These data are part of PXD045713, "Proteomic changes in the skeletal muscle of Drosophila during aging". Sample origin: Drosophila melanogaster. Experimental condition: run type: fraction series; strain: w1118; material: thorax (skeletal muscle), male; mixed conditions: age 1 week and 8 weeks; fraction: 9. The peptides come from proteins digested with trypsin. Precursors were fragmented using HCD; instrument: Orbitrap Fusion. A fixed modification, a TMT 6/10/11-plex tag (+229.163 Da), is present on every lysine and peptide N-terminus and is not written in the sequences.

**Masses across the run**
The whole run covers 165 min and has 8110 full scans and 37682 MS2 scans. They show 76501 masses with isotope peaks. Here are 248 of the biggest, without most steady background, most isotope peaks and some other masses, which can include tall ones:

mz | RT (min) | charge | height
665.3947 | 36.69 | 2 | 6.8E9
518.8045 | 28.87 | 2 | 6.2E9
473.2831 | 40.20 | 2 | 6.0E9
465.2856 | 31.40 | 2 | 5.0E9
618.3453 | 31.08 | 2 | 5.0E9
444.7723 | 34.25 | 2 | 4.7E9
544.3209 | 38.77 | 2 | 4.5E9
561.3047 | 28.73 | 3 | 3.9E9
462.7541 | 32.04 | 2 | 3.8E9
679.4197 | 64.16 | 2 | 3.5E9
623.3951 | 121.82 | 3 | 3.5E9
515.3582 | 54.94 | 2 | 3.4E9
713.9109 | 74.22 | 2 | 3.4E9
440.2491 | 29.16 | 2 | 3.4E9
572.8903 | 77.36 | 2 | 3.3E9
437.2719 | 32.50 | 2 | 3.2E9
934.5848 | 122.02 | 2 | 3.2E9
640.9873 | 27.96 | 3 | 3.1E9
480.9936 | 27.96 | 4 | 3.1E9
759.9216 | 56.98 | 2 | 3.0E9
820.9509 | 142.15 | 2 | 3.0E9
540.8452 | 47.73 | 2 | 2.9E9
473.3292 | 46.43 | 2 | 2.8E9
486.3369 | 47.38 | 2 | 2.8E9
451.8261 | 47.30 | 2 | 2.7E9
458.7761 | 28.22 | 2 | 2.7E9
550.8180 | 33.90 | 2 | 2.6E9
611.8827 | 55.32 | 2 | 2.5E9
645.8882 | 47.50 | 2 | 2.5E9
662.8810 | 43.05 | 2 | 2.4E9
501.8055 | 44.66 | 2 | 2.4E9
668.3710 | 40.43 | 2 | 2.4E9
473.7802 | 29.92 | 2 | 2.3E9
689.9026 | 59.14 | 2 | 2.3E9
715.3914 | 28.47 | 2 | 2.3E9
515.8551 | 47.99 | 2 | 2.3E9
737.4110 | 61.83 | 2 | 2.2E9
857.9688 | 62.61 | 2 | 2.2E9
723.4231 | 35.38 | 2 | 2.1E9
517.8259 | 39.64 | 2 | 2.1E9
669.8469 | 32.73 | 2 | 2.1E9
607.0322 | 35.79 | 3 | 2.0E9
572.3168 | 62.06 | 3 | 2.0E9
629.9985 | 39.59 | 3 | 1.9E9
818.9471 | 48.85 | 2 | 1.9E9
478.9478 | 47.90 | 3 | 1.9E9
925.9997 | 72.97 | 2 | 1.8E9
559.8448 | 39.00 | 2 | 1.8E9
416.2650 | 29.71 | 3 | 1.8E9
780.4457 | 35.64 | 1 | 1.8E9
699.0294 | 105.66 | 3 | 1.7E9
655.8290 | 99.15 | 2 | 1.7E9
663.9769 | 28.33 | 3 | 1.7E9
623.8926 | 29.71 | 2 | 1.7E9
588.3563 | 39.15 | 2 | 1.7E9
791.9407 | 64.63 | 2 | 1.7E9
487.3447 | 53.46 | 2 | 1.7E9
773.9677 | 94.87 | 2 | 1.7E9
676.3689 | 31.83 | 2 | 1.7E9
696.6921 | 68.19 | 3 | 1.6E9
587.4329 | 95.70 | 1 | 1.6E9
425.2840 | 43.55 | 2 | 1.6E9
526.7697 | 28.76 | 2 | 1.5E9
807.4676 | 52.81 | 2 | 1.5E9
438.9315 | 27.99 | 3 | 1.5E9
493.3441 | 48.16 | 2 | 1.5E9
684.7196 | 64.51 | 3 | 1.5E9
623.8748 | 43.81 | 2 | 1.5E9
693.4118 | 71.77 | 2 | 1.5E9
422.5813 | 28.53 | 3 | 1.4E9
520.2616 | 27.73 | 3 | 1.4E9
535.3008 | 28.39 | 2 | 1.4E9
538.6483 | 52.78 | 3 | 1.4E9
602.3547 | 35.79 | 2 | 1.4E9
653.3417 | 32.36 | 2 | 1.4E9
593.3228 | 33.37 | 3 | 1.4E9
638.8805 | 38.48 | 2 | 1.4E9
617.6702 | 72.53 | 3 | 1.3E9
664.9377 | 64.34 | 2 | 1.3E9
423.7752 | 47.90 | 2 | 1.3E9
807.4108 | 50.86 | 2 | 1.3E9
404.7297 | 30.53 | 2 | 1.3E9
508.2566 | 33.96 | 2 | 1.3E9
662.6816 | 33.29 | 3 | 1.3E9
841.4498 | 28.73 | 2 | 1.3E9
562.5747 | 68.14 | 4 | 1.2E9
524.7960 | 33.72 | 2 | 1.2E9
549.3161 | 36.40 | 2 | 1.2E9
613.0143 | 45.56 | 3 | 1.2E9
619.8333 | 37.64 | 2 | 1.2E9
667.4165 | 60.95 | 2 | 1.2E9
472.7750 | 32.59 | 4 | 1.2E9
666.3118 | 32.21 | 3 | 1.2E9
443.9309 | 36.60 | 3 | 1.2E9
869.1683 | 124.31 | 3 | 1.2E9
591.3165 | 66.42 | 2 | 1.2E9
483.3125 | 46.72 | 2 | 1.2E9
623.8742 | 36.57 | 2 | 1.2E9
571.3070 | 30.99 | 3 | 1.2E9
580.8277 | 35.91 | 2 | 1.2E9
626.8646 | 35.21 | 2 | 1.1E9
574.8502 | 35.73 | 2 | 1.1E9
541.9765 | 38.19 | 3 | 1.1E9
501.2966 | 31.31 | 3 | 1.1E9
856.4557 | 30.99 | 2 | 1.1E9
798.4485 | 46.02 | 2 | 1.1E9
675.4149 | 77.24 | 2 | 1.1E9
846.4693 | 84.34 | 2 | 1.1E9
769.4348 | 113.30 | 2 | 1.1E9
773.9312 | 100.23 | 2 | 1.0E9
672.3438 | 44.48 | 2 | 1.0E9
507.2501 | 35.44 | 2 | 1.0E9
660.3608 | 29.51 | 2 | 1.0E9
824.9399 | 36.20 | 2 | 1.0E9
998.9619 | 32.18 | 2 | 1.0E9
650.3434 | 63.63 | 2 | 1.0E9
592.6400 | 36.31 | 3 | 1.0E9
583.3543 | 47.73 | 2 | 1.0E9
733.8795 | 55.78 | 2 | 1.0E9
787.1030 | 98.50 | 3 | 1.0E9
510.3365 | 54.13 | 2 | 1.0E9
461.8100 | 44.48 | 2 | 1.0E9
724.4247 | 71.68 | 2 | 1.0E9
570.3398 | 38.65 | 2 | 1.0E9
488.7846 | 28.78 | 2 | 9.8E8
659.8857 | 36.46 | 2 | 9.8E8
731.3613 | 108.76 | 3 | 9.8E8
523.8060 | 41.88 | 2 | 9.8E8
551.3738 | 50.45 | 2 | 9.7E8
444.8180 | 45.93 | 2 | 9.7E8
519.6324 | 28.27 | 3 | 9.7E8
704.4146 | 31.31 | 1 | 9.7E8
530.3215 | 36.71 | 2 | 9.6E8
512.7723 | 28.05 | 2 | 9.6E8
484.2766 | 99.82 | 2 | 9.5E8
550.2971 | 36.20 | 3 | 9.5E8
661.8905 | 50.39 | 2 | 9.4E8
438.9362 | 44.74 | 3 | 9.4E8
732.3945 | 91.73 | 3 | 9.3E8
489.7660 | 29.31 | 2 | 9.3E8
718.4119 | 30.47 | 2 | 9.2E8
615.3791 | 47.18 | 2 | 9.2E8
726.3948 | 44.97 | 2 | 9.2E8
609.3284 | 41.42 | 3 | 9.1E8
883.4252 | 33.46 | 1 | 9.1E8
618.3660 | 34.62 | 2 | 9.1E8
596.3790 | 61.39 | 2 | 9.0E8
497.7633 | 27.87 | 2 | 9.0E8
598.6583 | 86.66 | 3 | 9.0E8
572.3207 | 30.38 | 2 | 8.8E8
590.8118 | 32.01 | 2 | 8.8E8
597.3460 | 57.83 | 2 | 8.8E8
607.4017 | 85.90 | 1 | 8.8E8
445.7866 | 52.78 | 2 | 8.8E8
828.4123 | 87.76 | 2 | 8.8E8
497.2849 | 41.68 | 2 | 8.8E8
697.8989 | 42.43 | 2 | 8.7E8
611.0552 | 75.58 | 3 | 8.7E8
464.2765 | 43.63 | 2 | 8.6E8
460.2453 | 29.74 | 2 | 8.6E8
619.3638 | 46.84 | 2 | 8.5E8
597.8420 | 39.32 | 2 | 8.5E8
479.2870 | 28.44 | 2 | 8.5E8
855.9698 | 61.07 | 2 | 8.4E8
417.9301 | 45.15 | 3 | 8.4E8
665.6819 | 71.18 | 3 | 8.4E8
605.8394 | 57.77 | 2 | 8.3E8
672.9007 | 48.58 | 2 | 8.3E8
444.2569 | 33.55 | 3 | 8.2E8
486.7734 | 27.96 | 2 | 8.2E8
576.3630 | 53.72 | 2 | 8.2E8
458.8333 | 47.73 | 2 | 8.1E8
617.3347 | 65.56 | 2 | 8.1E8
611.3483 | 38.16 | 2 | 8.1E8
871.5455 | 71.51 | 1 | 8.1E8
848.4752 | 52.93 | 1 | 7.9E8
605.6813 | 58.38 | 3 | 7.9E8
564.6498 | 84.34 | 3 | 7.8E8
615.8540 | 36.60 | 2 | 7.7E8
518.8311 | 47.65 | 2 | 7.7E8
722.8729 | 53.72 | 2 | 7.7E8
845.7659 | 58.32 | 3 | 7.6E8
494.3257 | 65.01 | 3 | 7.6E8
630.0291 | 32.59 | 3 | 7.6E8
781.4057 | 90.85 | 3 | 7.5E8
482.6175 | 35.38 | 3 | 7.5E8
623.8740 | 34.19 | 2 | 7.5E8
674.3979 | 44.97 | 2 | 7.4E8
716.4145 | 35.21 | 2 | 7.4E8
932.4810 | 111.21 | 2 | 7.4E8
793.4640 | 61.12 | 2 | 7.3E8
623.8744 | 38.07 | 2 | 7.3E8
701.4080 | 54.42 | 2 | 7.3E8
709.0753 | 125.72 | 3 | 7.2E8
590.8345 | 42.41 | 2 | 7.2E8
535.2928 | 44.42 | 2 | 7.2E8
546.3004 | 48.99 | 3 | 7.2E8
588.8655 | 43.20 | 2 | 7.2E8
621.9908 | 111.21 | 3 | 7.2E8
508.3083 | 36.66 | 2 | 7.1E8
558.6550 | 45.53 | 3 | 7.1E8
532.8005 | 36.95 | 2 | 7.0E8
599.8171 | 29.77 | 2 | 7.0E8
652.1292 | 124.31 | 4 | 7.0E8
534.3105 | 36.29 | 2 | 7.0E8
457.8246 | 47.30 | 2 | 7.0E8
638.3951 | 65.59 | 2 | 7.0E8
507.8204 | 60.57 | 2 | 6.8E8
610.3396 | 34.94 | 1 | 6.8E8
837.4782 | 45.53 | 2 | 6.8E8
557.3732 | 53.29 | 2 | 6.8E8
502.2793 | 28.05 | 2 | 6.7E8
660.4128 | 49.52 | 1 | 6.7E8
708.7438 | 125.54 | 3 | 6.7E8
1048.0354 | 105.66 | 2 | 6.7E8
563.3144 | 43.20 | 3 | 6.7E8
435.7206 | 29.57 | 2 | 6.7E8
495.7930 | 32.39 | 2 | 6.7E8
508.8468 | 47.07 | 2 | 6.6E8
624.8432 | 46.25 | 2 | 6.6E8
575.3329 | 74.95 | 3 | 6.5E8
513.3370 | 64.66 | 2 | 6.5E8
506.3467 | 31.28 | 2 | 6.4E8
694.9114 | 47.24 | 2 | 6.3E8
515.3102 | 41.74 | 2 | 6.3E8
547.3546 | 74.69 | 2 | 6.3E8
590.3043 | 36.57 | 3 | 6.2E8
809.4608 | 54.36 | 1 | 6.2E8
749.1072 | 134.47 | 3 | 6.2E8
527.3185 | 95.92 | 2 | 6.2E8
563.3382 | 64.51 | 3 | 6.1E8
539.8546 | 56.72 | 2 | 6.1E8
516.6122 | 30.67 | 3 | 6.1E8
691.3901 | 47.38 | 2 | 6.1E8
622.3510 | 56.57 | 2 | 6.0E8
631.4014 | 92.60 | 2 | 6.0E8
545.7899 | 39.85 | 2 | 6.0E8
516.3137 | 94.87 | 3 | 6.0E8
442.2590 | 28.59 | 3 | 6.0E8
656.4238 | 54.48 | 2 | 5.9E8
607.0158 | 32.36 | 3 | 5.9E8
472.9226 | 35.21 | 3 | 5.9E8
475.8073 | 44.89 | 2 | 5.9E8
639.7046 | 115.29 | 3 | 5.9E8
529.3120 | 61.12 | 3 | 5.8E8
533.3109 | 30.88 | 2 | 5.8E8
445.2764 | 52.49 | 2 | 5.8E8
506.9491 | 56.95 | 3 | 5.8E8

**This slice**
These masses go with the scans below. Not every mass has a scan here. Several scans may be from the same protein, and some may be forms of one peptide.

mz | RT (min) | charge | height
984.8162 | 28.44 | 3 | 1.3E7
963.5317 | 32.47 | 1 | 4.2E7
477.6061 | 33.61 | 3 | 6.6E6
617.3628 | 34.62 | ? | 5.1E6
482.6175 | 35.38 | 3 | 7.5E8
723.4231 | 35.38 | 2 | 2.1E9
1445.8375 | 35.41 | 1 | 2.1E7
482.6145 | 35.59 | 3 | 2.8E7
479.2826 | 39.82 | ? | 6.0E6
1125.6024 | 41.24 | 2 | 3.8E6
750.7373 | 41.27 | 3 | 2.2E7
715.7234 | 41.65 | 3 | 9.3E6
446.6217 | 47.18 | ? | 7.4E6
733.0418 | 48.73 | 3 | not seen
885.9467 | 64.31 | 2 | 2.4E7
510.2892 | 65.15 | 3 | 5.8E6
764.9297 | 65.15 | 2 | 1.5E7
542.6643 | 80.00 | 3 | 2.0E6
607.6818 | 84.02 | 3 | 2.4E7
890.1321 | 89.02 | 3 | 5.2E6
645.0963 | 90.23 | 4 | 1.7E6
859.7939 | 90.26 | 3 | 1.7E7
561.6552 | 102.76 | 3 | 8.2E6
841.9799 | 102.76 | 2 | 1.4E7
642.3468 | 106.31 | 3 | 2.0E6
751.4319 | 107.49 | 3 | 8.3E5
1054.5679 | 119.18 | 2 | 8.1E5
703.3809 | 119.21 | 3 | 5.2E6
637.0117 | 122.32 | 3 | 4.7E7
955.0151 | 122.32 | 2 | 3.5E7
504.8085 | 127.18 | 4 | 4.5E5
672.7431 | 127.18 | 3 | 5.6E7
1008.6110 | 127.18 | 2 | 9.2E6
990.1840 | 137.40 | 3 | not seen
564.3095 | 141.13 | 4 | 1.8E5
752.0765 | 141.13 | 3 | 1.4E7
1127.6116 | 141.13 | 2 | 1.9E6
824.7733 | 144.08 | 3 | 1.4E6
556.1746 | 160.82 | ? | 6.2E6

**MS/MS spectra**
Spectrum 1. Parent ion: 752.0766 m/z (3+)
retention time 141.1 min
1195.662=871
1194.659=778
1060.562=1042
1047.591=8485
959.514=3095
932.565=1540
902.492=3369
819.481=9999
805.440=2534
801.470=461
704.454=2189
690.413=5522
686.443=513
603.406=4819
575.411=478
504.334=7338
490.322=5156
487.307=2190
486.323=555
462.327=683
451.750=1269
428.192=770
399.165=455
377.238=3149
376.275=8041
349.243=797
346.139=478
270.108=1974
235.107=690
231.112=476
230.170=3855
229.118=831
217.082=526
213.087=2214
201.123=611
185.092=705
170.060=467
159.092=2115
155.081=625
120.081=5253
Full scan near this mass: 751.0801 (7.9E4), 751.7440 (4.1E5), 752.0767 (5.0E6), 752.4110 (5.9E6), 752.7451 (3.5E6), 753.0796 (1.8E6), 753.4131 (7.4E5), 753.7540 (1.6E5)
Peak assignments:
mz,ion
120.081,imm. F
155.081,internal GP
159.092,imm. W
185.092,internal PD-CO
201.123,internal DL-CO
213.087,internal PD
217.082,internal TD
229.118,internal DL
230.170,intact tag
270.108,internal GPD
349.243,a1
376.275,y1
377.238,b1
399.165,internal PDW
451.750,y5^2
462.327,a2
486.323,y2-H2O
487.307,y2-NH3
490.322,b2
504.334,y2
575.411,a3
603.406,b3
686.443,b4-H2O
690.413,y3
704.454,b4
801.470,b5-H2O
805.440,y4
819.481,b5
902.492,y5
932.565,b6
959.514,y6
1047.591,b7
1060.562,y7
1194.659,b8
1195.662,b8 13C
Candidate sequences:
1. FLLTDLDFTGPDWQK (confidence 99%)

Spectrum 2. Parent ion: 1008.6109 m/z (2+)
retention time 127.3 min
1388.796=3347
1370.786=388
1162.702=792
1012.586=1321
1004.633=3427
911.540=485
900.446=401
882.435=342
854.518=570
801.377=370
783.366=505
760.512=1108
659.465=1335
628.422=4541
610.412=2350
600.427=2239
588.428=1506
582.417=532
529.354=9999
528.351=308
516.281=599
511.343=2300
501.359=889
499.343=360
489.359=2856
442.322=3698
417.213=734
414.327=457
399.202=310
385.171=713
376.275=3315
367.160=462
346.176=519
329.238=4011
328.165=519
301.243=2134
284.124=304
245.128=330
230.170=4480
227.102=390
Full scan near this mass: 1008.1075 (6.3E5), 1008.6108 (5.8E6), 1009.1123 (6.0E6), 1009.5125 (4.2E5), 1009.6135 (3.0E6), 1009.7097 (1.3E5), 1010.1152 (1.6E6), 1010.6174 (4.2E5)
Peak assignments:
mz,ion
227.102,internal PE
230.170,intact tag
245.128,internal PF
284.124,internal PEG
301.243,a1
328.165,internal TPF-H2O
329.238,b1
346.176,internal TPF
376.275,y1
385.171,internal PEGT
414.327,a2
417.213,internal PFTA
442.322,b2
489.359,y2
501.359,a3
511.343,b3-H2O
516.281,internal PFTAV
529.354,b3
588.428,y3
600.427,a4
610.412,b4-H2O
628.422,b4
659.465,y4
760.512,y5
854.518,b6
911.540,b7
1004.633,y7
1012.586,b8
1162.702,y9
1370.786,y11-H2O
1388.796,y11
Candidate sequences:
1. VLSVPEGTPFTAVLK (confidence 99%)

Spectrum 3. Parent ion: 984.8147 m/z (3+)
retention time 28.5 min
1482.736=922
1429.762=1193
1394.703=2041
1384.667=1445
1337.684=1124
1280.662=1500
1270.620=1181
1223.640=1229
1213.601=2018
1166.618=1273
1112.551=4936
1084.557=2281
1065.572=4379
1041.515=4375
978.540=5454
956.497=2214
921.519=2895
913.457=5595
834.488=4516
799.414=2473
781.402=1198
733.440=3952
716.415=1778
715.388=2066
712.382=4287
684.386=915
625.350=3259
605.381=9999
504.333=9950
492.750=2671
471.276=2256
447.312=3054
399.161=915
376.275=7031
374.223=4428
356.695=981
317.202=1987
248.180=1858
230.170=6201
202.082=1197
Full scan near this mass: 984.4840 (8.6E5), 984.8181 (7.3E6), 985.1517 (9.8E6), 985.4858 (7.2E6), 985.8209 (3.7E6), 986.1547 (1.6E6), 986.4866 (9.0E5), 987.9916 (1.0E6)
Peak assignments:
mz,ion
202.082,internal SN
230.170,intact tag
317.202,b1
374.223,b2
376.275,y1
447.312,y2
471.276,b3
504.333,y3
605.381,y4
625.350,b5
684.386,a6
712.382,b6
716.415,y5-NH3
733.440,y5
781.402,b7-H2O
799.414,b7
834.488,y6
913.457,b8
921.519,y7
978.540,y8
1041.515,b10
1065.572,y9
1084.557,a11
1112.551,b11
1166.618,y10
1213.601,b12
1223.640,y11
1270.620,b13
1280.662,y12
1337.684,y13
1384.667,b14
1394.703,y14
Candidate sequences:
1. SGPPGSSNAGATGNSSGGGGTSGSTQTGAK (confidence 99%)

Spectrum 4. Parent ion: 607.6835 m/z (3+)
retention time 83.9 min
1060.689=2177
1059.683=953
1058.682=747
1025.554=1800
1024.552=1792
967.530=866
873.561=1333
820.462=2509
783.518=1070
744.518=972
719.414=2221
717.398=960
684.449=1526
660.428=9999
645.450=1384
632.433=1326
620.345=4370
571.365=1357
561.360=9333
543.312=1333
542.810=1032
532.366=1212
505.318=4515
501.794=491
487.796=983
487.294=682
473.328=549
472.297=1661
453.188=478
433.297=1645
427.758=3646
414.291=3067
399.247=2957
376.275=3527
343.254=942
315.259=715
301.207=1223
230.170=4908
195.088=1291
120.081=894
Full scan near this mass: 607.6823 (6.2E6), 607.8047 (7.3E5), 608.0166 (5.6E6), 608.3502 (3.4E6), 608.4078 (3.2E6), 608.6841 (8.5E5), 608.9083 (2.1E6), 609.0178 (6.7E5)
Peak assignments:
mz,ion
120.081,imm. F
195.088,internal HG
230.170,intact tag
301.207,b1
376.275,y1
399.247,b5^2
414.291,b2
427.758,b6^2
505.318,y2
542.810,b8-H2O^2
543.312,b8-H2O^2 13C
561.360,b3
620.345,y3
632.433,a4
660.428,b4
719.414,y4
820.462,y5
967.530,y6
1024.552,y7
1025.554,y7 13C
Candidate sequences:
1. ALFVHGFTVDEK (confidence 99%)

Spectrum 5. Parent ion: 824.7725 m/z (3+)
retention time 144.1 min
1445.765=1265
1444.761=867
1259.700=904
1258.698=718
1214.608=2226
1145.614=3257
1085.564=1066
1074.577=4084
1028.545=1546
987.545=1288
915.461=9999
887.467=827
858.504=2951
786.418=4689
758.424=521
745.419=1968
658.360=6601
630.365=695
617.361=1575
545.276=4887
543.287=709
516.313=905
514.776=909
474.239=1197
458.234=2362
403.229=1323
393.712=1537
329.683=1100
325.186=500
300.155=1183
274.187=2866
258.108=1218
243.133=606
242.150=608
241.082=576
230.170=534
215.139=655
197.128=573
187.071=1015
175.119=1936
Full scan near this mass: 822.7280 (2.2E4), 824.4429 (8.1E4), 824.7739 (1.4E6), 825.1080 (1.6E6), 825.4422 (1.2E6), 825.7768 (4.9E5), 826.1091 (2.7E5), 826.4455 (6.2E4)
Peak assignments:
mz,ion
175.119,y1
187.071,internal GE
197.128,internal TL-H2O
215.139,internal TL
230.170,intact tag
242.150,internal LQ
243.133,internal EI
258.108,internal QE
274.187,y2
300.155,internal EIG
403.229,y3
474.239,b2
516.313,y4
545.276,b3
617.361,y5
630.365,a4
658.360,b4
745.419,y6
758.424,a5
786.418,b5
858.504,y7
887.467,a6
915.461,b6
987.545,y8
1028.545,b7
1074.577,y9
1085.564,b8
1145.614,y10
1214.608,b9
1258.698,y11
1259.700,y11 13C
1444.761,y13
1445.765,y13 13C
Candidate sequences:
1. DEALQEIGELASELQTLEVR (confidence 99%)

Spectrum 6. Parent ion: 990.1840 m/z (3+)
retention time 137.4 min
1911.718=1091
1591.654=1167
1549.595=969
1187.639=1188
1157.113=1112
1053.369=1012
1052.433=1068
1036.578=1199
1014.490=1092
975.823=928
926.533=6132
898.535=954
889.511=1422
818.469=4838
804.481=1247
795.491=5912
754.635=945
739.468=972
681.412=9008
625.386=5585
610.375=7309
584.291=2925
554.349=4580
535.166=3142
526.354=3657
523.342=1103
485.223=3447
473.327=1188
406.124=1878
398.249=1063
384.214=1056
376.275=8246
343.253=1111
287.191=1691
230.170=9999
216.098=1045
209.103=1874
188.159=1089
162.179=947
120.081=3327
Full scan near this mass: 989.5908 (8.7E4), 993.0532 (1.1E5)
Peak assignments:
mz,ion
120.081,imm. F
209.103,internal AH
216.098,internal NT
230.170,intact tag
287.191,b1
376.275,y1
523.342,y2
526.354,a4
554.349,b4
610.375,y3
625.386,b5
681.412,y4
795.491,b7
818.469,y5
889.511,y6
898.535,a8
926.533,b8
1036.578,y7
1187.639,b10
Candidate sequences:
1. GPGIALGMFNTDDSIVDFAHASFK (confidence 99%)

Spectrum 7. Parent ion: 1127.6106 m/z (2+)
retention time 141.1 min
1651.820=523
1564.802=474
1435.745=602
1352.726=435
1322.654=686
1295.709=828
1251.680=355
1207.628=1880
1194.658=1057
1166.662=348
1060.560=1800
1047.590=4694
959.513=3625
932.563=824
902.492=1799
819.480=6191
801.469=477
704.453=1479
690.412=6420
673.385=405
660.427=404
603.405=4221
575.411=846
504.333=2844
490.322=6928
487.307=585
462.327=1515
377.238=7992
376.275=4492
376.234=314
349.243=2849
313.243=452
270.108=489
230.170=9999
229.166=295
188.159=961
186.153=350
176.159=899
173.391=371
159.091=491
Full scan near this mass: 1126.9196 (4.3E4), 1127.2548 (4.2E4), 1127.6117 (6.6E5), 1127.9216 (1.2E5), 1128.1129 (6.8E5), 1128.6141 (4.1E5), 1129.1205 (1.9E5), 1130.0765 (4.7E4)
Same neutral mass as scan 1, at another charge and at about the same time. Recurring here: that scan's b7, b8, y1, y2, y3, y5, y6 and y7.
Peak assignments:
mz,ion
159.091,imm. W
230.170,intact tag
270.108,internal GPD
349.243,a1
376.275,y1
377.238,b1
462.327,a2
487.307,y2-NH3
490.322,b2
504.333,y2
575.411,a3
603.405,b3
673.385,y3-NH3
690.412,y3
704.453,b4
801.469,b5-H2O
819.480,b5
902.492,y5
932.563,b6
959.513,y6
1047.590,b7
1060.560,y7
1166.662,a8
1194.658,b8
1207.628,y8
1295.709,b9
1322.654,y9
1352.726,b10
1435.745,y10
1564.802,b12
1651.820,y12
Candidate sequences:
1. FLLTDLDFTGPDWQK (confidence 99%)

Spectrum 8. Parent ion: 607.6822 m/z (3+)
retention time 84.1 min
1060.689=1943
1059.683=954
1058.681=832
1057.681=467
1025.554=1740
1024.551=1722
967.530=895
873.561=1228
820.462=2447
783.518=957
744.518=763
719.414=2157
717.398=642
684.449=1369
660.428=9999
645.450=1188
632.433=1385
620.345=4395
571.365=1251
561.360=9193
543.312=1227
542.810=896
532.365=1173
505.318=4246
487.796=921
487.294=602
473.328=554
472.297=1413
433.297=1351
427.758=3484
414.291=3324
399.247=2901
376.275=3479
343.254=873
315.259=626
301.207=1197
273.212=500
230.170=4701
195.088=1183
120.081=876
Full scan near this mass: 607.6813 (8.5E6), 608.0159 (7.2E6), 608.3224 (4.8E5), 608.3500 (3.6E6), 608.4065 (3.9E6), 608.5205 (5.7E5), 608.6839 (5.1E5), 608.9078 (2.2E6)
Same precursor as scan 4 and at about the same time. Recurring here: that scan's b6^2, y1, y2, y3, y4, y5, y6 and y7.
Peak assignments:
mz,ion
120.081,imm. F
195.088,internal HG
230.170,intact tag
273.212,a1
301.207,b1
376.275,y1
399.247,b5^2
414.291,b2
427.758,b6^2
505.318,y2
542.810,b8-H2O^2
561.360,b3
620.345,y3
632.433,a4
660.428,b4
719.414,y4
820.462,y5
967.530,y6
1024.551,y7
1025.554,y7 13C
Candidate sequences:
1. ALFVHGFTVDEK (confidence 99%)

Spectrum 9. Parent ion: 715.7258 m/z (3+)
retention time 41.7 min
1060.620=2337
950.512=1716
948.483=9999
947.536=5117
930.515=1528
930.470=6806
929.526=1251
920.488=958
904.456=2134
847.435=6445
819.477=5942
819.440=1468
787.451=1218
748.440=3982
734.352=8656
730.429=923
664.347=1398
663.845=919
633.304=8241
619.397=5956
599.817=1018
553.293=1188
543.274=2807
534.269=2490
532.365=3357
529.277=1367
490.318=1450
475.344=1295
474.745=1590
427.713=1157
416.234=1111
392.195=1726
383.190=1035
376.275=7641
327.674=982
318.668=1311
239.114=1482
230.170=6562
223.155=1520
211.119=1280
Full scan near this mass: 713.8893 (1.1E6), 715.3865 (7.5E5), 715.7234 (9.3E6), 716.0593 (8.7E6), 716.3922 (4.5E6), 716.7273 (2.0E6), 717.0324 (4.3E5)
Peak assignments:
mz,ion
211.119,internal TH-CO
230.170,intact tag
239.114,internal TH
376.275,y1
475.344,y2
532.365,y3
534.269,b8-H2O^2
543.274,b8^2
599.817,b9^2
619.397,y4
633.304,b4
663.845,b10^2
664.347,b10^2 13C
730.429,y5-H2O
734.352,b5
748.440,y5
819.440,a6
819.477,y6
847.435,b6
920.488,a7
929.526,y7-H2O
930.470,b7-H2O
930.515,y7-NH3
947.536,y7
948.483,b7
1060.620,y8
Candidate sequences:
1. SSNDTITHIQAESGVK (confidence 99%)

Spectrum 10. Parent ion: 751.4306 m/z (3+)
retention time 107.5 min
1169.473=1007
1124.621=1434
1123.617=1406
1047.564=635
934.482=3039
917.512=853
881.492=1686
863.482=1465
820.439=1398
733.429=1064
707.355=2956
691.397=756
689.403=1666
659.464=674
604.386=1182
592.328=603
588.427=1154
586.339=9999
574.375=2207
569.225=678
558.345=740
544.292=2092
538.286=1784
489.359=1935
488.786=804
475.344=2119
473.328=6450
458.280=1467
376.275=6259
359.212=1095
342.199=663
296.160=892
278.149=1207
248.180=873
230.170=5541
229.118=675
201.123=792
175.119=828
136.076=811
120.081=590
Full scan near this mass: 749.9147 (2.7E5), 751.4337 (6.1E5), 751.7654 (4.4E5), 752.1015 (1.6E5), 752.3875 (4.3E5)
Peak assignments:
mz,ion
201.123,internal EV-CO
229.118,internal EV
230.170,intact tag
278.149,internal PPT-H2O
296.160,internal PPT
342.199,internal IEV
359.212,b1
376.275,y1
458.280,b2
473.328,y2
538.286,internal PPTIE
558.345,a3
574.375,y3
586.339,b3
689.403,y4
863.482,b6-H2O
881.492,b6
917.512,y6
1123.617,b8
1124.621,b8 13C
Candidate sequences:
1. EVQPPTIEVIDLDTPK (confidence 99%)

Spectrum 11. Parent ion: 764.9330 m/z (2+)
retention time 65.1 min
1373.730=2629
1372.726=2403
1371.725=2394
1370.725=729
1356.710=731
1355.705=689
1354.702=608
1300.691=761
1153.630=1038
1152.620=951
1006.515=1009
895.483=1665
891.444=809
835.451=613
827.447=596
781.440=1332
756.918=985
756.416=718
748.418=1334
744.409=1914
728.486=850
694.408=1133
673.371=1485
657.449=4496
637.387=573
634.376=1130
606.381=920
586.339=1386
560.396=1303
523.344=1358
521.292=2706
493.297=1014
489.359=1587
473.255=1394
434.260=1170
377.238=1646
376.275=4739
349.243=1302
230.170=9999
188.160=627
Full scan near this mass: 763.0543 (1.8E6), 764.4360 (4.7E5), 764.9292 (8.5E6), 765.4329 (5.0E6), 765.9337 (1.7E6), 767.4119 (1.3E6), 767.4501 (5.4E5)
Peak assignments:
mz,ion
230.170,intact tag
349.243,a1
376.275,y1
377.238,b1
434.260,b2
493.297,a3
521.292,b3
523.344,y2
606.381,a4
634.376,b4
637.387,y3
694.408,y4
748.418,b5
756.416,p-NH3^2
756.918,p-NH3^2 13C
781.440,y5
835.451,b6
895.483,y6
1006.515,b8
1152.620,y9
1153.630,y9 13C
Candidate sequences:
1. FGSINSGNFK (confidence 99%)

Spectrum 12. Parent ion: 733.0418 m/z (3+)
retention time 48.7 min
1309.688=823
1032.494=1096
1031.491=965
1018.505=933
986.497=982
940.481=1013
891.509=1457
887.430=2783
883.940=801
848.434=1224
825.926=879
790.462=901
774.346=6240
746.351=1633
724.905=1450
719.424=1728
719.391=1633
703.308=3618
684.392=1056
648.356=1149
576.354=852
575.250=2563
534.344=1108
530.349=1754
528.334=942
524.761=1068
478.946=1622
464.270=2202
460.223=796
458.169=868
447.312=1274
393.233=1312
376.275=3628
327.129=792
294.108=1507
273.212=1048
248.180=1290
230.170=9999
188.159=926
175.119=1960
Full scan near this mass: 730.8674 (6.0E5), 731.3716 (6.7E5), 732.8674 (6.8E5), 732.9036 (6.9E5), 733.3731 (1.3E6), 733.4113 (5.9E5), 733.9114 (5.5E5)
Peak assignments:
mz,ion
175.119,y1
230.170,intact tag
393.233,b1
464.270,b2
524.761,y8^2
648.356,b4
719.391,b5
848.434,b6
1018.505,b8-H2O
1031.491,y8-NH3
1032.494,y8-NH3 13C
Candidate sequences:
1. YAPSAETSIPVEYDNRR (confidence 90%)

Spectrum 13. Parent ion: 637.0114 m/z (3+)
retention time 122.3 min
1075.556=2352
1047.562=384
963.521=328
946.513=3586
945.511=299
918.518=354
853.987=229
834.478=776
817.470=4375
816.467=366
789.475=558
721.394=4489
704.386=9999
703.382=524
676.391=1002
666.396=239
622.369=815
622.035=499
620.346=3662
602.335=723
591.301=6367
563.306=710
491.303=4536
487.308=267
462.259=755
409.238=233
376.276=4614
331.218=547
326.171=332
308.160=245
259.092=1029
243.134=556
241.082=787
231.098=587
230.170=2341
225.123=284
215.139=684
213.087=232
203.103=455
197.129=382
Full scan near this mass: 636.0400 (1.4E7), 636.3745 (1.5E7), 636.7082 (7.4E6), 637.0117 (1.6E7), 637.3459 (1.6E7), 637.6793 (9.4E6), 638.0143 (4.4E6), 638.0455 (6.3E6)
Peak assignments:
mz,ion
197.129,internal LT-H2O
203.103,internal TE-CO
213.087,internal TE-H2O
215.139,internal LT
225.123,internal EL-H2O
230.170,intact tag
231.098,internal TE
241.082,internal EE-H2O
243.134,internal EL
259.092,internal EE
331.218,b1
376.276,y1
462.259,b2
491.303,y2
563.306,a3
591.301,b3
602.335,y3-H2O
620.346,y3
676.391,a4
703.382,y4-H2O
704.386,b4
721.394,y4
789.475,a5
816.467,y5-H2O
817.470,b5
834.478,y5
918.518,a6
945.511,y6-H2O
946.513,b6
963.521,y6
1047.562,a7
1075.556,b7
Candidate sequences:
1. TMELIEELTEDK (confidence 99%)

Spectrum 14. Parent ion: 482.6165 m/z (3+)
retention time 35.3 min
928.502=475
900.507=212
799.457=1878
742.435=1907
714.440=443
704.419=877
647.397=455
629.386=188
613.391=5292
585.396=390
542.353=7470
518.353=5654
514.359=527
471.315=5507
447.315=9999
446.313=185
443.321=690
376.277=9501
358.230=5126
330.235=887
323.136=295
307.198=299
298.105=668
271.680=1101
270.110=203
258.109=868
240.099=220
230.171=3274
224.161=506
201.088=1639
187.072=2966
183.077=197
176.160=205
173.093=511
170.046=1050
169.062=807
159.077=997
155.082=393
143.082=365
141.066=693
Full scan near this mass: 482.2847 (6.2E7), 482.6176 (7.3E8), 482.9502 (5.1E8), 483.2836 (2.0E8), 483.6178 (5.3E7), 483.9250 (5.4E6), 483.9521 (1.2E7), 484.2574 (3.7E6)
Peak assignments:
mz,ion
143.082,internal AA
159.077,internal EG-CO
169.062,internal EG-H2O
173.093,internal AE-CO
183.077,internal AE-H2O
187.072,internal EG
201.088,internal AE
224.161,y2^2
230.171,intact tag
240.099,internal AEG-H2O
258.109,internal AEG
330.235,a1
358.230,b1
376.277,y1
443.321,a2
447.315,y2
471.315,b2
514.359,a3
518.353,y3
542.353,b3
585.396,a4
613.391,b4
629.386,y4-H2O
647.397,y4
704.419,y5
714.440,a5
742.435,b5
799.457,b6
900.507,a7
928.502,b7
Candidate sequences:
1. QLAAEGEAAK (confidence 99%)

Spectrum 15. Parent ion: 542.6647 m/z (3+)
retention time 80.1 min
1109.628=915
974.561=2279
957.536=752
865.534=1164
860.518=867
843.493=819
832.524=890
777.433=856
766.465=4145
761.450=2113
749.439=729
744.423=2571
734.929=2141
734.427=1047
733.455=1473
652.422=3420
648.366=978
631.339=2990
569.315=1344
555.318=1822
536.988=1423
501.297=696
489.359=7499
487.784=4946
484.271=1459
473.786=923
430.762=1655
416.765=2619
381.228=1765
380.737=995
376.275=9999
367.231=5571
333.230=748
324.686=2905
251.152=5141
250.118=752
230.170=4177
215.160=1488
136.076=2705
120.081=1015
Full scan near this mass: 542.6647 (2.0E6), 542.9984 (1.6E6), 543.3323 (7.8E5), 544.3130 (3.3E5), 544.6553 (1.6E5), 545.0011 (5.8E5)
Peak assignments:
mz,ion
120.081,imm. F
136.076,imm. Y
230.170,intact tag
251.152,b2^2
324.686,b3^2
376.275,y1
381.228,b4^2
430.762,b5^2
484.271,b2-NH3
487.784,b6^2
489.359,y2
501.297,b2
536.988,p-NH3^3
569.315,b7^2
631.339,b3-NH3
648.366,b3
652.422,y3
733.455,a4
744.423,b4-NH3
749.439,y4-NH3
761.450,b4
766.465,y4
832.524,a5
843.493,b5-NH3
860.518,b5
865.534,y5
957.536,b6-NH3
974.561,b6
Candidate sequences:
1. RDFIVNYLK (confidence 99%)

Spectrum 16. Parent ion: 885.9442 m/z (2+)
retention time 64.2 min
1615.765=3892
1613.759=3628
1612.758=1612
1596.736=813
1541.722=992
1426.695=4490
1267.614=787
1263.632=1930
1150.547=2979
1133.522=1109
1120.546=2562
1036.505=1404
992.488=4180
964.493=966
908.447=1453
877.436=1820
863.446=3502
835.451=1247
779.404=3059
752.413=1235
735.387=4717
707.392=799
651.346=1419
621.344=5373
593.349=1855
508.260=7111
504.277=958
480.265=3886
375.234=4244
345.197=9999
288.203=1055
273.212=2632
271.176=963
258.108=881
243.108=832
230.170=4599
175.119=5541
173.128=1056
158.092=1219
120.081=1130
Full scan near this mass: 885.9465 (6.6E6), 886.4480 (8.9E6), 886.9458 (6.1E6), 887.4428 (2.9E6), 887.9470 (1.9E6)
Peak assignments:
mz,ion
120.081,imm. F
158.092,y1-NH3
175.119,y1
230.170,intact tag
243.108,internal NQ
258.108,internal QE
271.176,y2-NH3
288.203,y2
345.197,b1
375.234,y3
480.265,a2
504.277,y4
508.260,b2
593.349,a3
621.344,b3
651.346,y5
707.392,a4
735.387,b4
779.404,y6
835.451,a5
863.446,b5
877.436,p-NH3^2
908.447,y7
964.493,a6
992.488,b6
1036.505,y8
1120.546,b7
1133.522,y9-NH3
1150.547,y9
1263.632,y10
1267.614,b8
1426.695,y11
Candidate sequences:
1. DYLNQEQFESLR (confidence 99%)

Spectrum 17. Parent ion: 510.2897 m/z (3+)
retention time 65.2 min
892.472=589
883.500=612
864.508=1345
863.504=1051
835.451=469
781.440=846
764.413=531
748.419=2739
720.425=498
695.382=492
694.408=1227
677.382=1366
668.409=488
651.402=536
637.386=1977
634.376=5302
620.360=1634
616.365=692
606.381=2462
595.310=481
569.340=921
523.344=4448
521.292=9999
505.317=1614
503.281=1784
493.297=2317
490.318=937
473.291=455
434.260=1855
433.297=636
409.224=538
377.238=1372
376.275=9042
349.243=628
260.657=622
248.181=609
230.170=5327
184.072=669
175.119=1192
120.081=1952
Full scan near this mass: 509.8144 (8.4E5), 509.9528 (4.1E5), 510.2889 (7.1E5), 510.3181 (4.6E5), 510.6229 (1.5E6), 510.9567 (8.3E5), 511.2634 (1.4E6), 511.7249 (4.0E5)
Same neutral mass as scan 11, at another charge and at about the same time. The peaks in common include scan 11's b4, b5, b6, y1, y2, y3, y4 and y5.
Peak assignments:
mz,ion
120.081,imm. F
230.170,intact tag
349.243,a1
376.275,y1
377.238,b1
434.260,b2
493.297,a3
503.281,b3-H2O
521.292,b3
523.344,y2
606.381,a4
616.365,b4-H2O
620.360,y3-NH3
634.376,b4
637.386,y3
677.382,y4-NH3
694.408,y4
720.425,a5
748.419,b5
764.413,y5-NH3
781.440,y5
835.451,b6
892.472,b7
Candidate sequences:
1. FGSINSGNFK (confidence 99%)

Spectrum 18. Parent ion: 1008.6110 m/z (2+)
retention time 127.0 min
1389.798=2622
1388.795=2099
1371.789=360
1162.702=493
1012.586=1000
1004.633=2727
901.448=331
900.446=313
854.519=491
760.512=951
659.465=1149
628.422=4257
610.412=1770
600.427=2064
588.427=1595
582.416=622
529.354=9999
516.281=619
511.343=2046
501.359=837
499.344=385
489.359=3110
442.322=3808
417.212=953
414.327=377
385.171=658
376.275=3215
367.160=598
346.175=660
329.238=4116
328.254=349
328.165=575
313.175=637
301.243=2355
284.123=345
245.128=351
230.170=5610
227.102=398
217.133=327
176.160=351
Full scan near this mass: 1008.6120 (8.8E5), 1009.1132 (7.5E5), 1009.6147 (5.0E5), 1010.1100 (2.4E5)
Same precursor as scan 2 and at about the same time. Recurring here: that scan's y1, y2, y3, y4, y5, y7, y9 and y11.
Peak assignments:
mz,ion
217.133,internal PF-CO
227.102,internal PE
230.170,intact tag
245.128,internal PF
284.123,internal PEG
301.243,a1
328.165,internal TPF-H2O
329.238,b1
346.175,internal TPF
376.275,y1
385.171,internal PEGT
414.327,a2
417.212,internal PFTA
442.322,b2
489.359,y2
501.359,a3
511.343,b3-H2O
516.281,internal PFTAV
529.354,b3
588.427,y3
600.427,a4
610.412,b4-H2O
628.422,b4
659.465,y4
760.512,y5
854.519,b6
1004.633,y7
1012.586,b8
1162.702,y9
1388.795,y11
1389.798,y11 13C
Candidate sequences:
1. VLSVPEGTPFTAVLK (confidence 99%)

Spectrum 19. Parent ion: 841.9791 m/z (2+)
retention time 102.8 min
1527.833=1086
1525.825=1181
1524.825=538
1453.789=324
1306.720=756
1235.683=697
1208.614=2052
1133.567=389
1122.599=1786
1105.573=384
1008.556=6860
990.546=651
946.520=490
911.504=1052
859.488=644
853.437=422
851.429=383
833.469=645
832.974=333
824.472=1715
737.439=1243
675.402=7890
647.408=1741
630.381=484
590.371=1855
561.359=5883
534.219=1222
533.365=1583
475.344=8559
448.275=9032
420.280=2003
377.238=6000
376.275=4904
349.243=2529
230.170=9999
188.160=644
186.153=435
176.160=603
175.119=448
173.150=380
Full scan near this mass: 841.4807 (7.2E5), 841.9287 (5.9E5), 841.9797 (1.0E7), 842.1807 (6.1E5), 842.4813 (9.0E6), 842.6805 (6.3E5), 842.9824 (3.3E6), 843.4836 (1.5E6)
Peak assignments:
mz,ion
230.170,intact tag
349.243,a1
376.275,y1
377.238,b1
420.280,a2
448.275,b2
475.344,y2
533.365,a3
534.219,internal PSSFD
561.359,b3
590.371,y3
647.408,a4
675.402,b4
737.439,y4
824.472,y5
832.974,p-H2O^2
833.469,p-NH3^2
859.488,b6
911.504,y6
946.520,b7
990.546,y7-H2O
1008.556,y7
1105.573,y8-NH3
1122.599,y8
1208.614,b9
1235.683,y9
1306.720,y10
Candidate sequences:
1. FALNPSSFDVK (confidence 99%)

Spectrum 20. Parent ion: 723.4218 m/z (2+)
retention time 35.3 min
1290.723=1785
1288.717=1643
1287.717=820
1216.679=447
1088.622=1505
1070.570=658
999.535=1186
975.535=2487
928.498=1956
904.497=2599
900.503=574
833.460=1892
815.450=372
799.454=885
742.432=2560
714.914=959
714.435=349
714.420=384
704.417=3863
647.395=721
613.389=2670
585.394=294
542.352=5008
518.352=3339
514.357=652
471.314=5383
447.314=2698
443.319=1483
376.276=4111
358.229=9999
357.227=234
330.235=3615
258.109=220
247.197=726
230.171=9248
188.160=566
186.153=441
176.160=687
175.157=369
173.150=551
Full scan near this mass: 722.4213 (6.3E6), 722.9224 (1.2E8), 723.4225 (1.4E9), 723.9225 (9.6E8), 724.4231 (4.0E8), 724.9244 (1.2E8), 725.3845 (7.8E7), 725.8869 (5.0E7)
Same neutral mass as scan 14, at another charge and at about the same time. The peaks in common include that scan's b5, b6, b7, y1, y2, y3, y4 and y5.
Peak assignments:
mz,ion
230.171,intact tag
258.109,internal AEG
330.235,a1
358.229,b1
376.276,y1
443.319,a2
447.314,y2
471.314,b2
514.357,a3
518.352,y3
542.352,b3
585.394,a4
613.389,b4
647.395,y4
704.417,y5
714.420,p-H2O^2
714.435,a5
714.914,p-NH3^2
742.432,b5
799.454,b6
815.450,y6-H2O
833.460,y6
900.503,a7
904.497,y7
928.498,b7
975.535,y8
999.535,b8
1070.570,b9
1088.622,y9
Candidate sequences:
1. QLAAEGEAAK (confidence 99%)

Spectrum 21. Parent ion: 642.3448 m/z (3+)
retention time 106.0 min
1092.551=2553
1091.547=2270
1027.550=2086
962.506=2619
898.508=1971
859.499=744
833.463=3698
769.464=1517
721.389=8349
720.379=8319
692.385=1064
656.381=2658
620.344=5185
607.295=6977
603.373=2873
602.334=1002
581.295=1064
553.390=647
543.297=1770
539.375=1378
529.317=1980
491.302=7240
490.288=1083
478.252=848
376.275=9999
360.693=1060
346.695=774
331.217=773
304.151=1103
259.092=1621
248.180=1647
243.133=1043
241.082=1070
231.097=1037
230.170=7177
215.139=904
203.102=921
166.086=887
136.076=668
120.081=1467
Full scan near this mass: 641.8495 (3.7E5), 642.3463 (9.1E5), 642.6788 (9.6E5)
Against scan 13, the neutral mass is about 16.00 Da heavier. The peaks in common include that scan's b1, y1, y2, y3 and y4. Moved by the same mass: scan 13's b2 to 478.252, b3 to 607.295, b4 to 720.379, b5 to 833.463, b6 to 962.506.
Peak assignments:
mz,ion
203.102,internal TE-CO
215.139,internal LT
230.170,intact tag
231.097,internal TE
241.082,internal EE-H2O
243.133,internal EL
259.092,internal EE
331.217,b1
376.275,y1
478.252,b2
491.302,y2
543.297,b3-CH4SO
602.334,y3-H2O
607.295,b3
620.344,y3
656.381,b4-CH4SO
692.385,a4
720.379,b4
721.389,y4
769.464,b5-CH4SO
833.463,b5
898.508,b6-CH4SO
962.506,b6
1027.550,b7-CH4SO
1091.547,b7
1092.551,y7
Candidate sequences:
1. TM[+15.9949]ELIEELTEDK (confidence 99%)

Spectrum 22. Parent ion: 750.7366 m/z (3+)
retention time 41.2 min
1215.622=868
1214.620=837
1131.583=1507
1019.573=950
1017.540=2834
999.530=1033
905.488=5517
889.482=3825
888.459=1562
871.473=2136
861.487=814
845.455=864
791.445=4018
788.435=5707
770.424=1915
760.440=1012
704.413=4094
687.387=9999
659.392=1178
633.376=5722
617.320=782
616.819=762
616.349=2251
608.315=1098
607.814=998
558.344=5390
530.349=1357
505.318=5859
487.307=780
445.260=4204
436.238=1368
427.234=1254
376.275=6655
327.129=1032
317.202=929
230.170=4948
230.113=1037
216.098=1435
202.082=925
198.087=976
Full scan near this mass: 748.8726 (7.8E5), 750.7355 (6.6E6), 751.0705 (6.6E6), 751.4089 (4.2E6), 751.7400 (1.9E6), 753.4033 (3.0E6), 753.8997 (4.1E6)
Peak assignments:
mz,ion
198.087,internal NT-H2O
202.082,internal NS
216.098,internal NT
230.113,internal TQ
230.170,intact tag
317.202,b1
376.275,y1
445.260,b2
487.307,y2-H2O
505.318,y2
530.349,a3
558.344,b3
616.349,y3-NH3
633.376,y3
659.392,a4
687.387,b4
704.413,y4
760.440,a5
770.424,b5-H2O
788.435,b5
791.445,y5
861.487,a6
871.473,b6-H2O
888.459,y6-NH3
889.482,b6
905.488,y6
999.530,b7-H2O
1017.540,b7
1131.583,b8
1214.620,b9-H2O
1215.622,b9-H2O 13C
Candidate sequences:
1. SQLETTQNTLNSAQEK (confidence 99%)

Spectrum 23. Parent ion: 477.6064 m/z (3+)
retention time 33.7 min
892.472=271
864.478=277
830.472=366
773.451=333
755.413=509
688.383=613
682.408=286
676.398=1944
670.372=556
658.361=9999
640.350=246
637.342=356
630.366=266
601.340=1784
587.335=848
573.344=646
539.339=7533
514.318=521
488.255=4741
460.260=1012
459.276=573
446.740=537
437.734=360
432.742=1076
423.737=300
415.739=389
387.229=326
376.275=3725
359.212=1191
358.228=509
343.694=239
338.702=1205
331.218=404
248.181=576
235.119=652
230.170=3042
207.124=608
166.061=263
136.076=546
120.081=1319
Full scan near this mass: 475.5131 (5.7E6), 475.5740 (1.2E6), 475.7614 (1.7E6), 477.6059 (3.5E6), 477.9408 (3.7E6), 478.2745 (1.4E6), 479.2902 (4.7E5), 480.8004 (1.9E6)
Peak assignments:
mz,ion
136.076,imm. Y
207.124,internal PH-CO
230.170,intact tag
235.119,internal PH
331.218,a1
338.702,y3^2
359.212,b1
376.275,y1
387.229,y4^2
415.739,y5^2
437.734,b6-H2O^2
446.740,b6^2
460.260,a2
488.255,b2
539.339,y2
573.344,a3
601.340,b3
630.366,a4
640.350,b4-H2O
658.361,b4
676.398,y3
755.413,b5
773.451,y4
830.472,y5
864.478,a6
892.472,b6
Candidate sequences:
1. EELGPHYK (confidence 99%)

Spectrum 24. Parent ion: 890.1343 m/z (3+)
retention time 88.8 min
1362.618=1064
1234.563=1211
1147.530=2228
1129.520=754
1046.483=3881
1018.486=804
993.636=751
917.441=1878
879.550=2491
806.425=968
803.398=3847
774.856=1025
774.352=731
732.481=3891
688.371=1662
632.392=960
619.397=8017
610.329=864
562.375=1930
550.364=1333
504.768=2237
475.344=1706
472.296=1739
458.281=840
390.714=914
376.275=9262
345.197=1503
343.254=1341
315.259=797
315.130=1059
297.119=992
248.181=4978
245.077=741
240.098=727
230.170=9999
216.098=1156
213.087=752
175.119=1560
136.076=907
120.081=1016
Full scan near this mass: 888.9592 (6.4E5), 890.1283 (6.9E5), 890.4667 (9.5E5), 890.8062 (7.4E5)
Peak assignments:
mz,ion
120.081,imm. F
216.098,internal SQ
230.170,intact tag
245.077,internal ED
297.119,internal QGE-H2O
315.130,internal QGE
315.259,a1
343.254,b1
376.275,y1
472.296,b2
475.344,y2
562.375,y3
619.397,y4
688.371,b4
732.481,y5
803.398,b5
879.550,y6
917.441,b6
1018.486,a7
1046.483,b7
1129.520,b8-H2O
1147.530,b8
1234.563,b9
1362.618,b10
Candidate sequences:
1. IESEDNETSQQGELFLGSVK (confidence 90%)

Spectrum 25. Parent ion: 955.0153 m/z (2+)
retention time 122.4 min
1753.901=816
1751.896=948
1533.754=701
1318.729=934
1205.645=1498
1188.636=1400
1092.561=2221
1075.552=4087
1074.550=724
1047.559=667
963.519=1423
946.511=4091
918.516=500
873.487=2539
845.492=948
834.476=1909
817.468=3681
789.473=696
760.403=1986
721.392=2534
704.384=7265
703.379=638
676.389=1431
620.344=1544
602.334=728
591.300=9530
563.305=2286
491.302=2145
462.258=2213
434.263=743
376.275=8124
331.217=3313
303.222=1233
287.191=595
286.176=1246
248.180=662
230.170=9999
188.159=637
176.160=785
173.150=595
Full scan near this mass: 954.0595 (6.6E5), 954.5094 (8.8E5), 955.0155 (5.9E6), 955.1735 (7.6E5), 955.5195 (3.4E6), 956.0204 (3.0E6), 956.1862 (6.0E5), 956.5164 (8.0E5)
The same neutral mass as scan 13, in a different charge state and at about the same time. Recurring here: that scan's b6, b7, y1, y2, y3, y4, y5 and y6.
Peak assignments:
mz,ion
230.170,intact tag
303.222,a1
331.217,b1
376.275,y1
434.263,a2
462.258,b2
491.302,y2
563.305,a3
591.300,b3
602.334,y3-H2O
620.344,y3
676.389,a4
703.379,y4-H2O
704.384,b4
721.392,y4
789.473,a5
817.468,b5
834.476,y5
918.516,a6
946.511,b6
963.519,y6
1047.559,a7
1074.550,y7-H2O
1075.552,b7
1092.561,y7
1188.636,b8
1205.645,y8
1318.729,y9
1533.754,b11
Candidate sequences:
1. TMELIEELTEDK (confidence 99%)

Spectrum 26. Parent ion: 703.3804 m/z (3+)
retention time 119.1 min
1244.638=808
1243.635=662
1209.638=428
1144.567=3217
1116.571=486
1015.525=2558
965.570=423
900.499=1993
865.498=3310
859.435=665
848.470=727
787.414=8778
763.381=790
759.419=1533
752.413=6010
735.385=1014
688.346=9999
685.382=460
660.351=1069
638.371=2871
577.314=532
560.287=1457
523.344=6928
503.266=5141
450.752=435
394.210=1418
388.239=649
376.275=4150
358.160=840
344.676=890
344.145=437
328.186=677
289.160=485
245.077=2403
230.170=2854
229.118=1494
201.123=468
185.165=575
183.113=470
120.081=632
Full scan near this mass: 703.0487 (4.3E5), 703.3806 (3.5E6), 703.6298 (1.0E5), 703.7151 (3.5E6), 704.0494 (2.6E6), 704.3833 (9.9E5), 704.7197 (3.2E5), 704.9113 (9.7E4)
Peak assignments:
mz,ion
120.081,imm. F
201.123,internal ID-CO
229.118,internal ID
230.170,intact tag
245.077,internal DE
328.186,internal VID
344.145,internal DEV
358.160,internal IDE
376.275,y1
388.239,b2
503.266,b3
523.344,y2
560.287,b4
638.371,y3
660.351,a5
688.346,b5
735.385,y4-NH3
752.413,y4
759.419,a6
787.414,b6
848.470,y5-NH3
865.498,y5
900.499,b7
1015.525,b8
1116.571,a9
1144.567,b9
1243.635,b10
1244.638,b10 13C
Candidate sequences:
1. GTDGQVIDEVINDFK (confidence 99%)

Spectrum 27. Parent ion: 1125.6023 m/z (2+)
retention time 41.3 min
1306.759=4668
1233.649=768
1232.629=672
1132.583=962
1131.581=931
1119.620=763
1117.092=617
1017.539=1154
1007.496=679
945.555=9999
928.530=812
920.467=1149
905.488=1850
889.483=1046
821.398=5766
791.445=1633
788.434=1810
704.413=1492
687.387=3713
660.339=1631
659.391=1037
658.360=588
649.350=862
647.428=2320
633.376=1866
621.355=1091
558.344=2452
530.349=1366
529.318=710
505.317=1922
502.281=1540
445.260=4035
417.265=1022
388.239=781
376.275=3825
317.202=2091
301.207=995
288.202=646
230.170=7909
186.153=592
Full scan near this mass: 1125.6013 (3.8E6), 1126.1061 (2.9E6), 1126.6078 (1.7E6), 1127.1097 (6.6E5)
Same neutral mass as scan 22, in a different charge state and at about the same time. Shared peaks include that scan's b7, b8, y1, y2, y3, y4, y5 and y6.
Peak assignments:
mz,ion
230.170,intact tag
317.202,b1
376.275,y1
417.265,a2
445.260,b2
505.317,y2
530.349,a3
558.344,b3
633.376,y3
659.391,a4
687.387,b4
704.413,y4
788.434,b5
791.445,y5
889.483,b6
905.488,y6
1017.539,b7
1117.092,p-NH3^2
1119.620,y8
1131.581,b8
1132.583,b8 13C
1232.629,b9
Candidate sequences:
1. SQLETTQNTLNSAQEK (confidence 99%)

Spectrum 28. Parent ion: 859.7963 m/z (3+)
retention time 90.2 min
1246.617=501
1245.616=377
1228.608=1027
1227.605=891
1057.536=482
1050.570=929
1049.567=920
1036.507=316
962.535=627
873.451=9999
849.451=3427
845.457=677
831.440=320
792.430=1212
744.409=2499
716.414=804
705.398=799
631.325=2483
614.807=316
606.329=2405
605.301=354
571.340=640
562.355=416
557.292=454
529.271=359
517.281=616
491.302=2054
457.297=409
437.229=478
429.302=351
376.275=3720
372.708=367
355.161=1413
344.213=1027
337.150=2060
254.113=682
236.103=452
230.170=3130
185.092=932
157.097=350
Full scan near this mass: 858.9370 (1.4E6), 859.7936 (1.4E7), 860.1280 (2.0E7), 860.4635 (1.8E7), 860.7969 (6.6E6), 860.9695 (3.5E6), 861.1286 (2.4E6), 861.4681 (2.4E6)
Peak assignments:
mz,ion
157.097,internal PS-CO
185.092,internal PS
230.170,intact tag
376.275,y1
491.302,y2
517.281,b3
557.292,internal PSSTLA
606.329,y3
631.325,b4
705.398,y4
716.414,a5
744.409,b5
792.430,y5
831.440,y6-H2O
845.457,a6
849.451,y6
873.451,b6
962.535,y7
1049.567,y8
1050.570,y8 13C
1057.536,b8
1227.605,b10-H2O
1228.608,b10-H2O 13C
1245.616,b10
1246.617,b10 13C
Candidate sequences:
1. GTENIEPSSTLAVSLGSVDDK (confidence 99%)

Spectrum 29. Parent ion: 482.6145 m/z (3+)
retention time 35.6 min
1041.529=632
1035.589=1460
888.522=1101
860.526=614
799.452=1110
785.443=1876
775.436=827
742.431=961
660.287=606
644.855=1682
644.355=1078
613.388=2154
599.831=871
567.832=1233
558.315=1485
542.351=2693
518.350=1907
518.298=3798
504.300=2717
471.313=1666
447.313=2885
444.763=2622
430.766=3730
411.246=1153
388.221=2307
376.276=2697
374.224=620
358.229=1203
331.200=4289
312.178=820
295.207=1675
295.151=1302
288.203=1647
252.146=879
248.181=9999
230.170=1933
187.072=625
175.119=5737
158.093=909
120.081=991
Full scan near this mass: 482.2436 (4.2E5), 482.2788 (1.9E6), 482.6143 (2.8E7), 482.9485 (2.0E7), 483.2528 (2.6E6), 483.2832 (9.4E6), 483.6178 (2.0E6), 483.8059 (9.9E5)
Same precursor as scan 14 and at about the same time. The peaks in common include scan 14's b2, b3, b4, b5, b6, y1, y2 and y3.
Peak assignments:
mz,ion
230.170,intact tag
358.229,b1
376.276,y1
447.313,y2
471.313,b2
518.350,y3
542.351,b3
613.388,b4
742.431,b5
799.452,b6
Candidate sequences:
1. QLAAEGEAAK (confidence 90%)

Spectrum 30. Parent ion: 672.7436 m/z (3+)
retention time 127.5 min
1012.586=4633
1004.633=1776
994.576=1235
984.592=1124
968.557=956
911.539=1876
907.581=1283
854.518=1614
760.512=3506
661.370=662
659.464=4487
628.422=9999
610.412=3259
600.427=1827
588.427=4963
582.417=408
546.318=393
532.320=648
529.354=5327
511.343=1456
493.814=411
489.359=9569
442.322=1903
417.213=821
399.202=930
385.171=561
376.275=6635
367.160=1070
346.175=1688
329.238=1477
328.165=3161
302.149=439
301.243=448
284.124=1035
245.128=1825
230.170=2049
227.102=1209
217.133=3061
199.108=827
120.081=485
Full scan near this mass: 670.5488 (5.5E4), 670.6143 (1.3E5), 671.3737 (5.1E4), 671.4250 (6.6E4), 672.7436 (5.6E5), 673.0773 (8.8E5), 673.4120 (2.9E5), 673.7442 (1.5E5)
The same neutral mass as scan 18, in a different charge state. Shared peaks include that scan's b6, b8, y1, y2, y3, y4, y5 and y7.
Peak assignments:
mz,ion
120.081,imm. F
199.108,internal TP
217.133,internal PF-CO
227.102,internal PE
230.170,intact tag
245.128,internal PF
284.124,internal PEG
301.243,a1
328.165,internal TPF-H2O
329.238,b1
346.175,internal TPF
376.275,y1
385.171,internal PEGT
417.213,internal PFTA
442.322,b2
489.359,y2
493.814,y7-H2O^2
511.343,b3-H2O
529.354,b3
588.427,y3
600.427,a4
610.412,b4-H2O
628.422,b4
659.464,y4
760.512,y5
854.518,b6
907.581,y6
911.539,b7
984.592,a8
994.576,b8-H2O
1004.633,y7
1012.586,b8
Candidate sequences:
1. VLSVPEGTPFTAVLK (confidence 99%)

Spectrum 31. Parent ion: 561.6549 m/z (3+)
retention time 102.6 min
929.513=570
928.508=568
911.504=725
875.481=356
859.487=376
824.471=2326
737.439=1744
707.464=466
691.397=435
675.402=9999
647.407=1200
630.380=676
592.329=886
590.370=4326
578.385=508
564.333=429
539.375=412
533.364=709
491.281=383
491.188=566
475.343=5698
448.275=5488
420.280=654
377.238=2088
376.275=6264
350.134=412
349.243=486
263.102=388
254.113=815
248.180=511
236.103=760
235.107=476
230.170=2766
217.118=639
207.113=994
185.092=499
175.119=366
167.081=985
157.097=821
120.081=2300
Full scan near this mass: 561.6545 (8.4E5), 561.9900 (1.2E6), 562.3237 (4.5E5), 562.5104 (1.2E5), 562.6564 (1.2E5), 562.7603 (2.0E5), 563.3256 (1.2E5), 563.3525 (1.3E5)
Same neutral mass as scan 19, at another charge and at about the same time. Shared peaks include that scan's b4, b6, y1, y2, y3, y4, y5 and y6.
Peak assignments:
mz,ion
120.081,imm. F
157.097,internal PS-CO
167.081,internal PS-H2O
185.092,internal PS
207.113,internal SF-CO
230.170,intact tag
235.107,internal SF
263.102,internal FD
349.243,a1
350.134,internal SFD
376.275,y1
377.238,b1
420.280,a2
448.275,b2
475.343,y2
533.364,a3
590.370,y3
647.407,a4
675.402,b4
737.439,y4
824.471,y5
859.487,b6
911.504,y6
928.508,b7-H2O
929.513,b7-H2O 13C
Candidate sequences:
1. FALNPSSFDVK (confidence 99%)

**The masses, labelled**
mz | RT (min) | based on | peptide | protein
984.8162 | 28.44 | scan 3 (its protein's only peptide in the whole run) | SGPPGSSNAGATGNSSGGGGTSGSTQTGAK | Nckx30C (rests on one peptide)
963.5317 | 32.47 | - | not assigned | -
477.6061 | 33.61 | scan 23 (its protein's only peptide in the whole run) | EELGPHYK | GstT4 (rests on one peptide)
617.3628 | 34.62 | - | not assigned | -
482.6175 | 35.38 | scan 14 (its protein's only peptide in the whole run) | QLAAEGEAAK | ND-B14.5A (rests on one peptide)
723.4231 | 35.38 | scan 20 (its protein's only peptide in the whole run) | QLAAEGEAAK | ND-B14.5A (rests on one peptide)
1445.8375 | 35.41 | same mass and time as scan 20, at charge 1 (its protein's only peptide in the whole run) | QLAAEGEAAK | ND-B14.5A (rests on one peptide)
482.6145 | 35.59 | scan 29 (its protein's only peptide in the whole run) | QLAAEGEAAK | ND-B14.5A (rests on one peptide)
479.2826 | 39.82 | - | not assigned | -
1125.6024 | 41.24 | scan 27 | SQLETTQNTLNSAQEK | koi
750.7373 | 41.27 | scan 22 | SQLETTQNTLNSAQEK | koi
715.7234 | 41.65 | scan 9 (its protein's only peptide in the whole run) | SSNDTITHIQAESGVK | Psi (rests on one peptide)
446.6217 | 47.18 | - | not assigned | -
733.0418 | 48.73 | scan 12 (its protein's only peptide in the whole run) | YAPSAETSIPVEYDNRR | Cyp6u1 (rests on one peptide)
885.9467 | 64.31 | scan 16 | DYLNQEQFESLR | koi
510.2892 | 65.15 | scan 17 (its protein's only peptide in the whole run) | FGSINSGNFK | CG9588 (rests on one peptide)
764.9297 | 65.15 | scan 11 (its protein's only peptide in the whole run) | FGSINSGNFK | CG9588 (rests on one peptide)
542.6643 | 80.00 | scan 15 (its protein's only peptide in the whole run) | RDFIVNYLK | RE24176p (Q8IMF4) (rests on one peptide)
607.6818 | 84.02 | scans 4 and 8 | ALFVHGFTVDEK | isoleucine--tRNA ligase (C4XVL0)
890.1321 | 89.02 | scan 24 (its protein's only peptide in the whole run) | IESEDNETSQQGELFLGSVK | Aasdh (rests on one peptide)
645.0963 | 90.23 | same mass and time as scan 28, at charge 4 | GTENIEPSSTLAVSLGSVDDK | tacc
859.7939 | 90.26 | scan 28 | GTENIEPSSTLAVSLGSVDDK | tacc
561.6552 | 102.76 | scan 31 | FALNPSSFDVK | isoleucine--tRNA ligase (C4XVL0)
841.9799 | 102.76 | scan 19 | FALNPSSFDVK | isoleucine--tRNA ligase (C4XVL0)
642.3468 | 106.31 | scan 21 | TM[+15.9949]ELIEELTEDK | Hsp83
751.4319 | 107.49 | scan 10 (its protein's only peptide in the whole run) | EVQPPTIEVIDLDTPK | dl (rests on one peptide)
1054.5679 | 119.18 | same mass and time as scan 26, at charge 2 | GTDGQVIDEVINDFK | Idh
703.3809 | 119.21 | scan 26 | GTDGQVIDEVINDFK | Idh
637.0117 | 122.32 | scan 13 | TMELIEELTEDK | Hsp83
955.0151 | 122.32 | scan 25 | TMELIEELTEDK | Hsp83
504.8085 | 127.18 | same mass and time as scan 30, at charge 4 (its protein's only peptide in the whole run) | VLSVPEGTPFTAVLK | Ufm1 (rests on one peptide)
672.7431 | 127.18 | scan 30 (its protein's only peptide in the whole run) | VLSVPEGTPFTAVLK | Ufm1 (rests on one peptide)
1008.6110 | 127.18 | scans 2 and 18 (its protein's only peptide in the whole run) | VLSVPEGTPFTAVLK | Ufm1 (rests on one peptide)
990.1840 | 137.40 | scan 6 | GPGIALGMFNTDDSIVDFAHASFK | Idh
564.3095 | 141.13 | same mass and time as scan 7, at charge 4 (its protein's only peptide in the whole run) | FLLTDLDFTGPDWQK | CREG (rests on one peptide)
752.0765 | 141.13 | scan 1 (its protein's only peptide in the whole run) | FLLTDLDFTGPDWQK | CREG (rests on one peptide)
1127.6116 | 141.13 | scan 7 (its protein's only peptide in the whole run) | FLLTDLDFTGPDWQK | CREG (rests on one peptide)
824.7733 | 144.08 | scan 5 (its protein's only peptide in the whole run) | DEALQEIGELASELQTLEVR | Rab3-GAP (rests on one peptide)
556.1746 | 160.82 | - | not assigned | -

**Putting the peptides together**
- Scans 4, 8, 19 and 31: 2 peptides of isoleucine--tRNA ligase (CG5414-RA, C4XVL0). These scans cover residues 244-254 and 620-631 of its 946 residues.
- Scans 6 and 26: 2 peptides of Isocitrate dehydrogenase [NADP] (Idh, B7Z0E0). These scans cover residues 221-259 of its 479 residues.
- Scans 16, 22 and 27: 2 peptides of Klaroid, isoform D (koi, A1Z6Q0). These scans cover residues 119-134 and 391-402 of its 449 residues.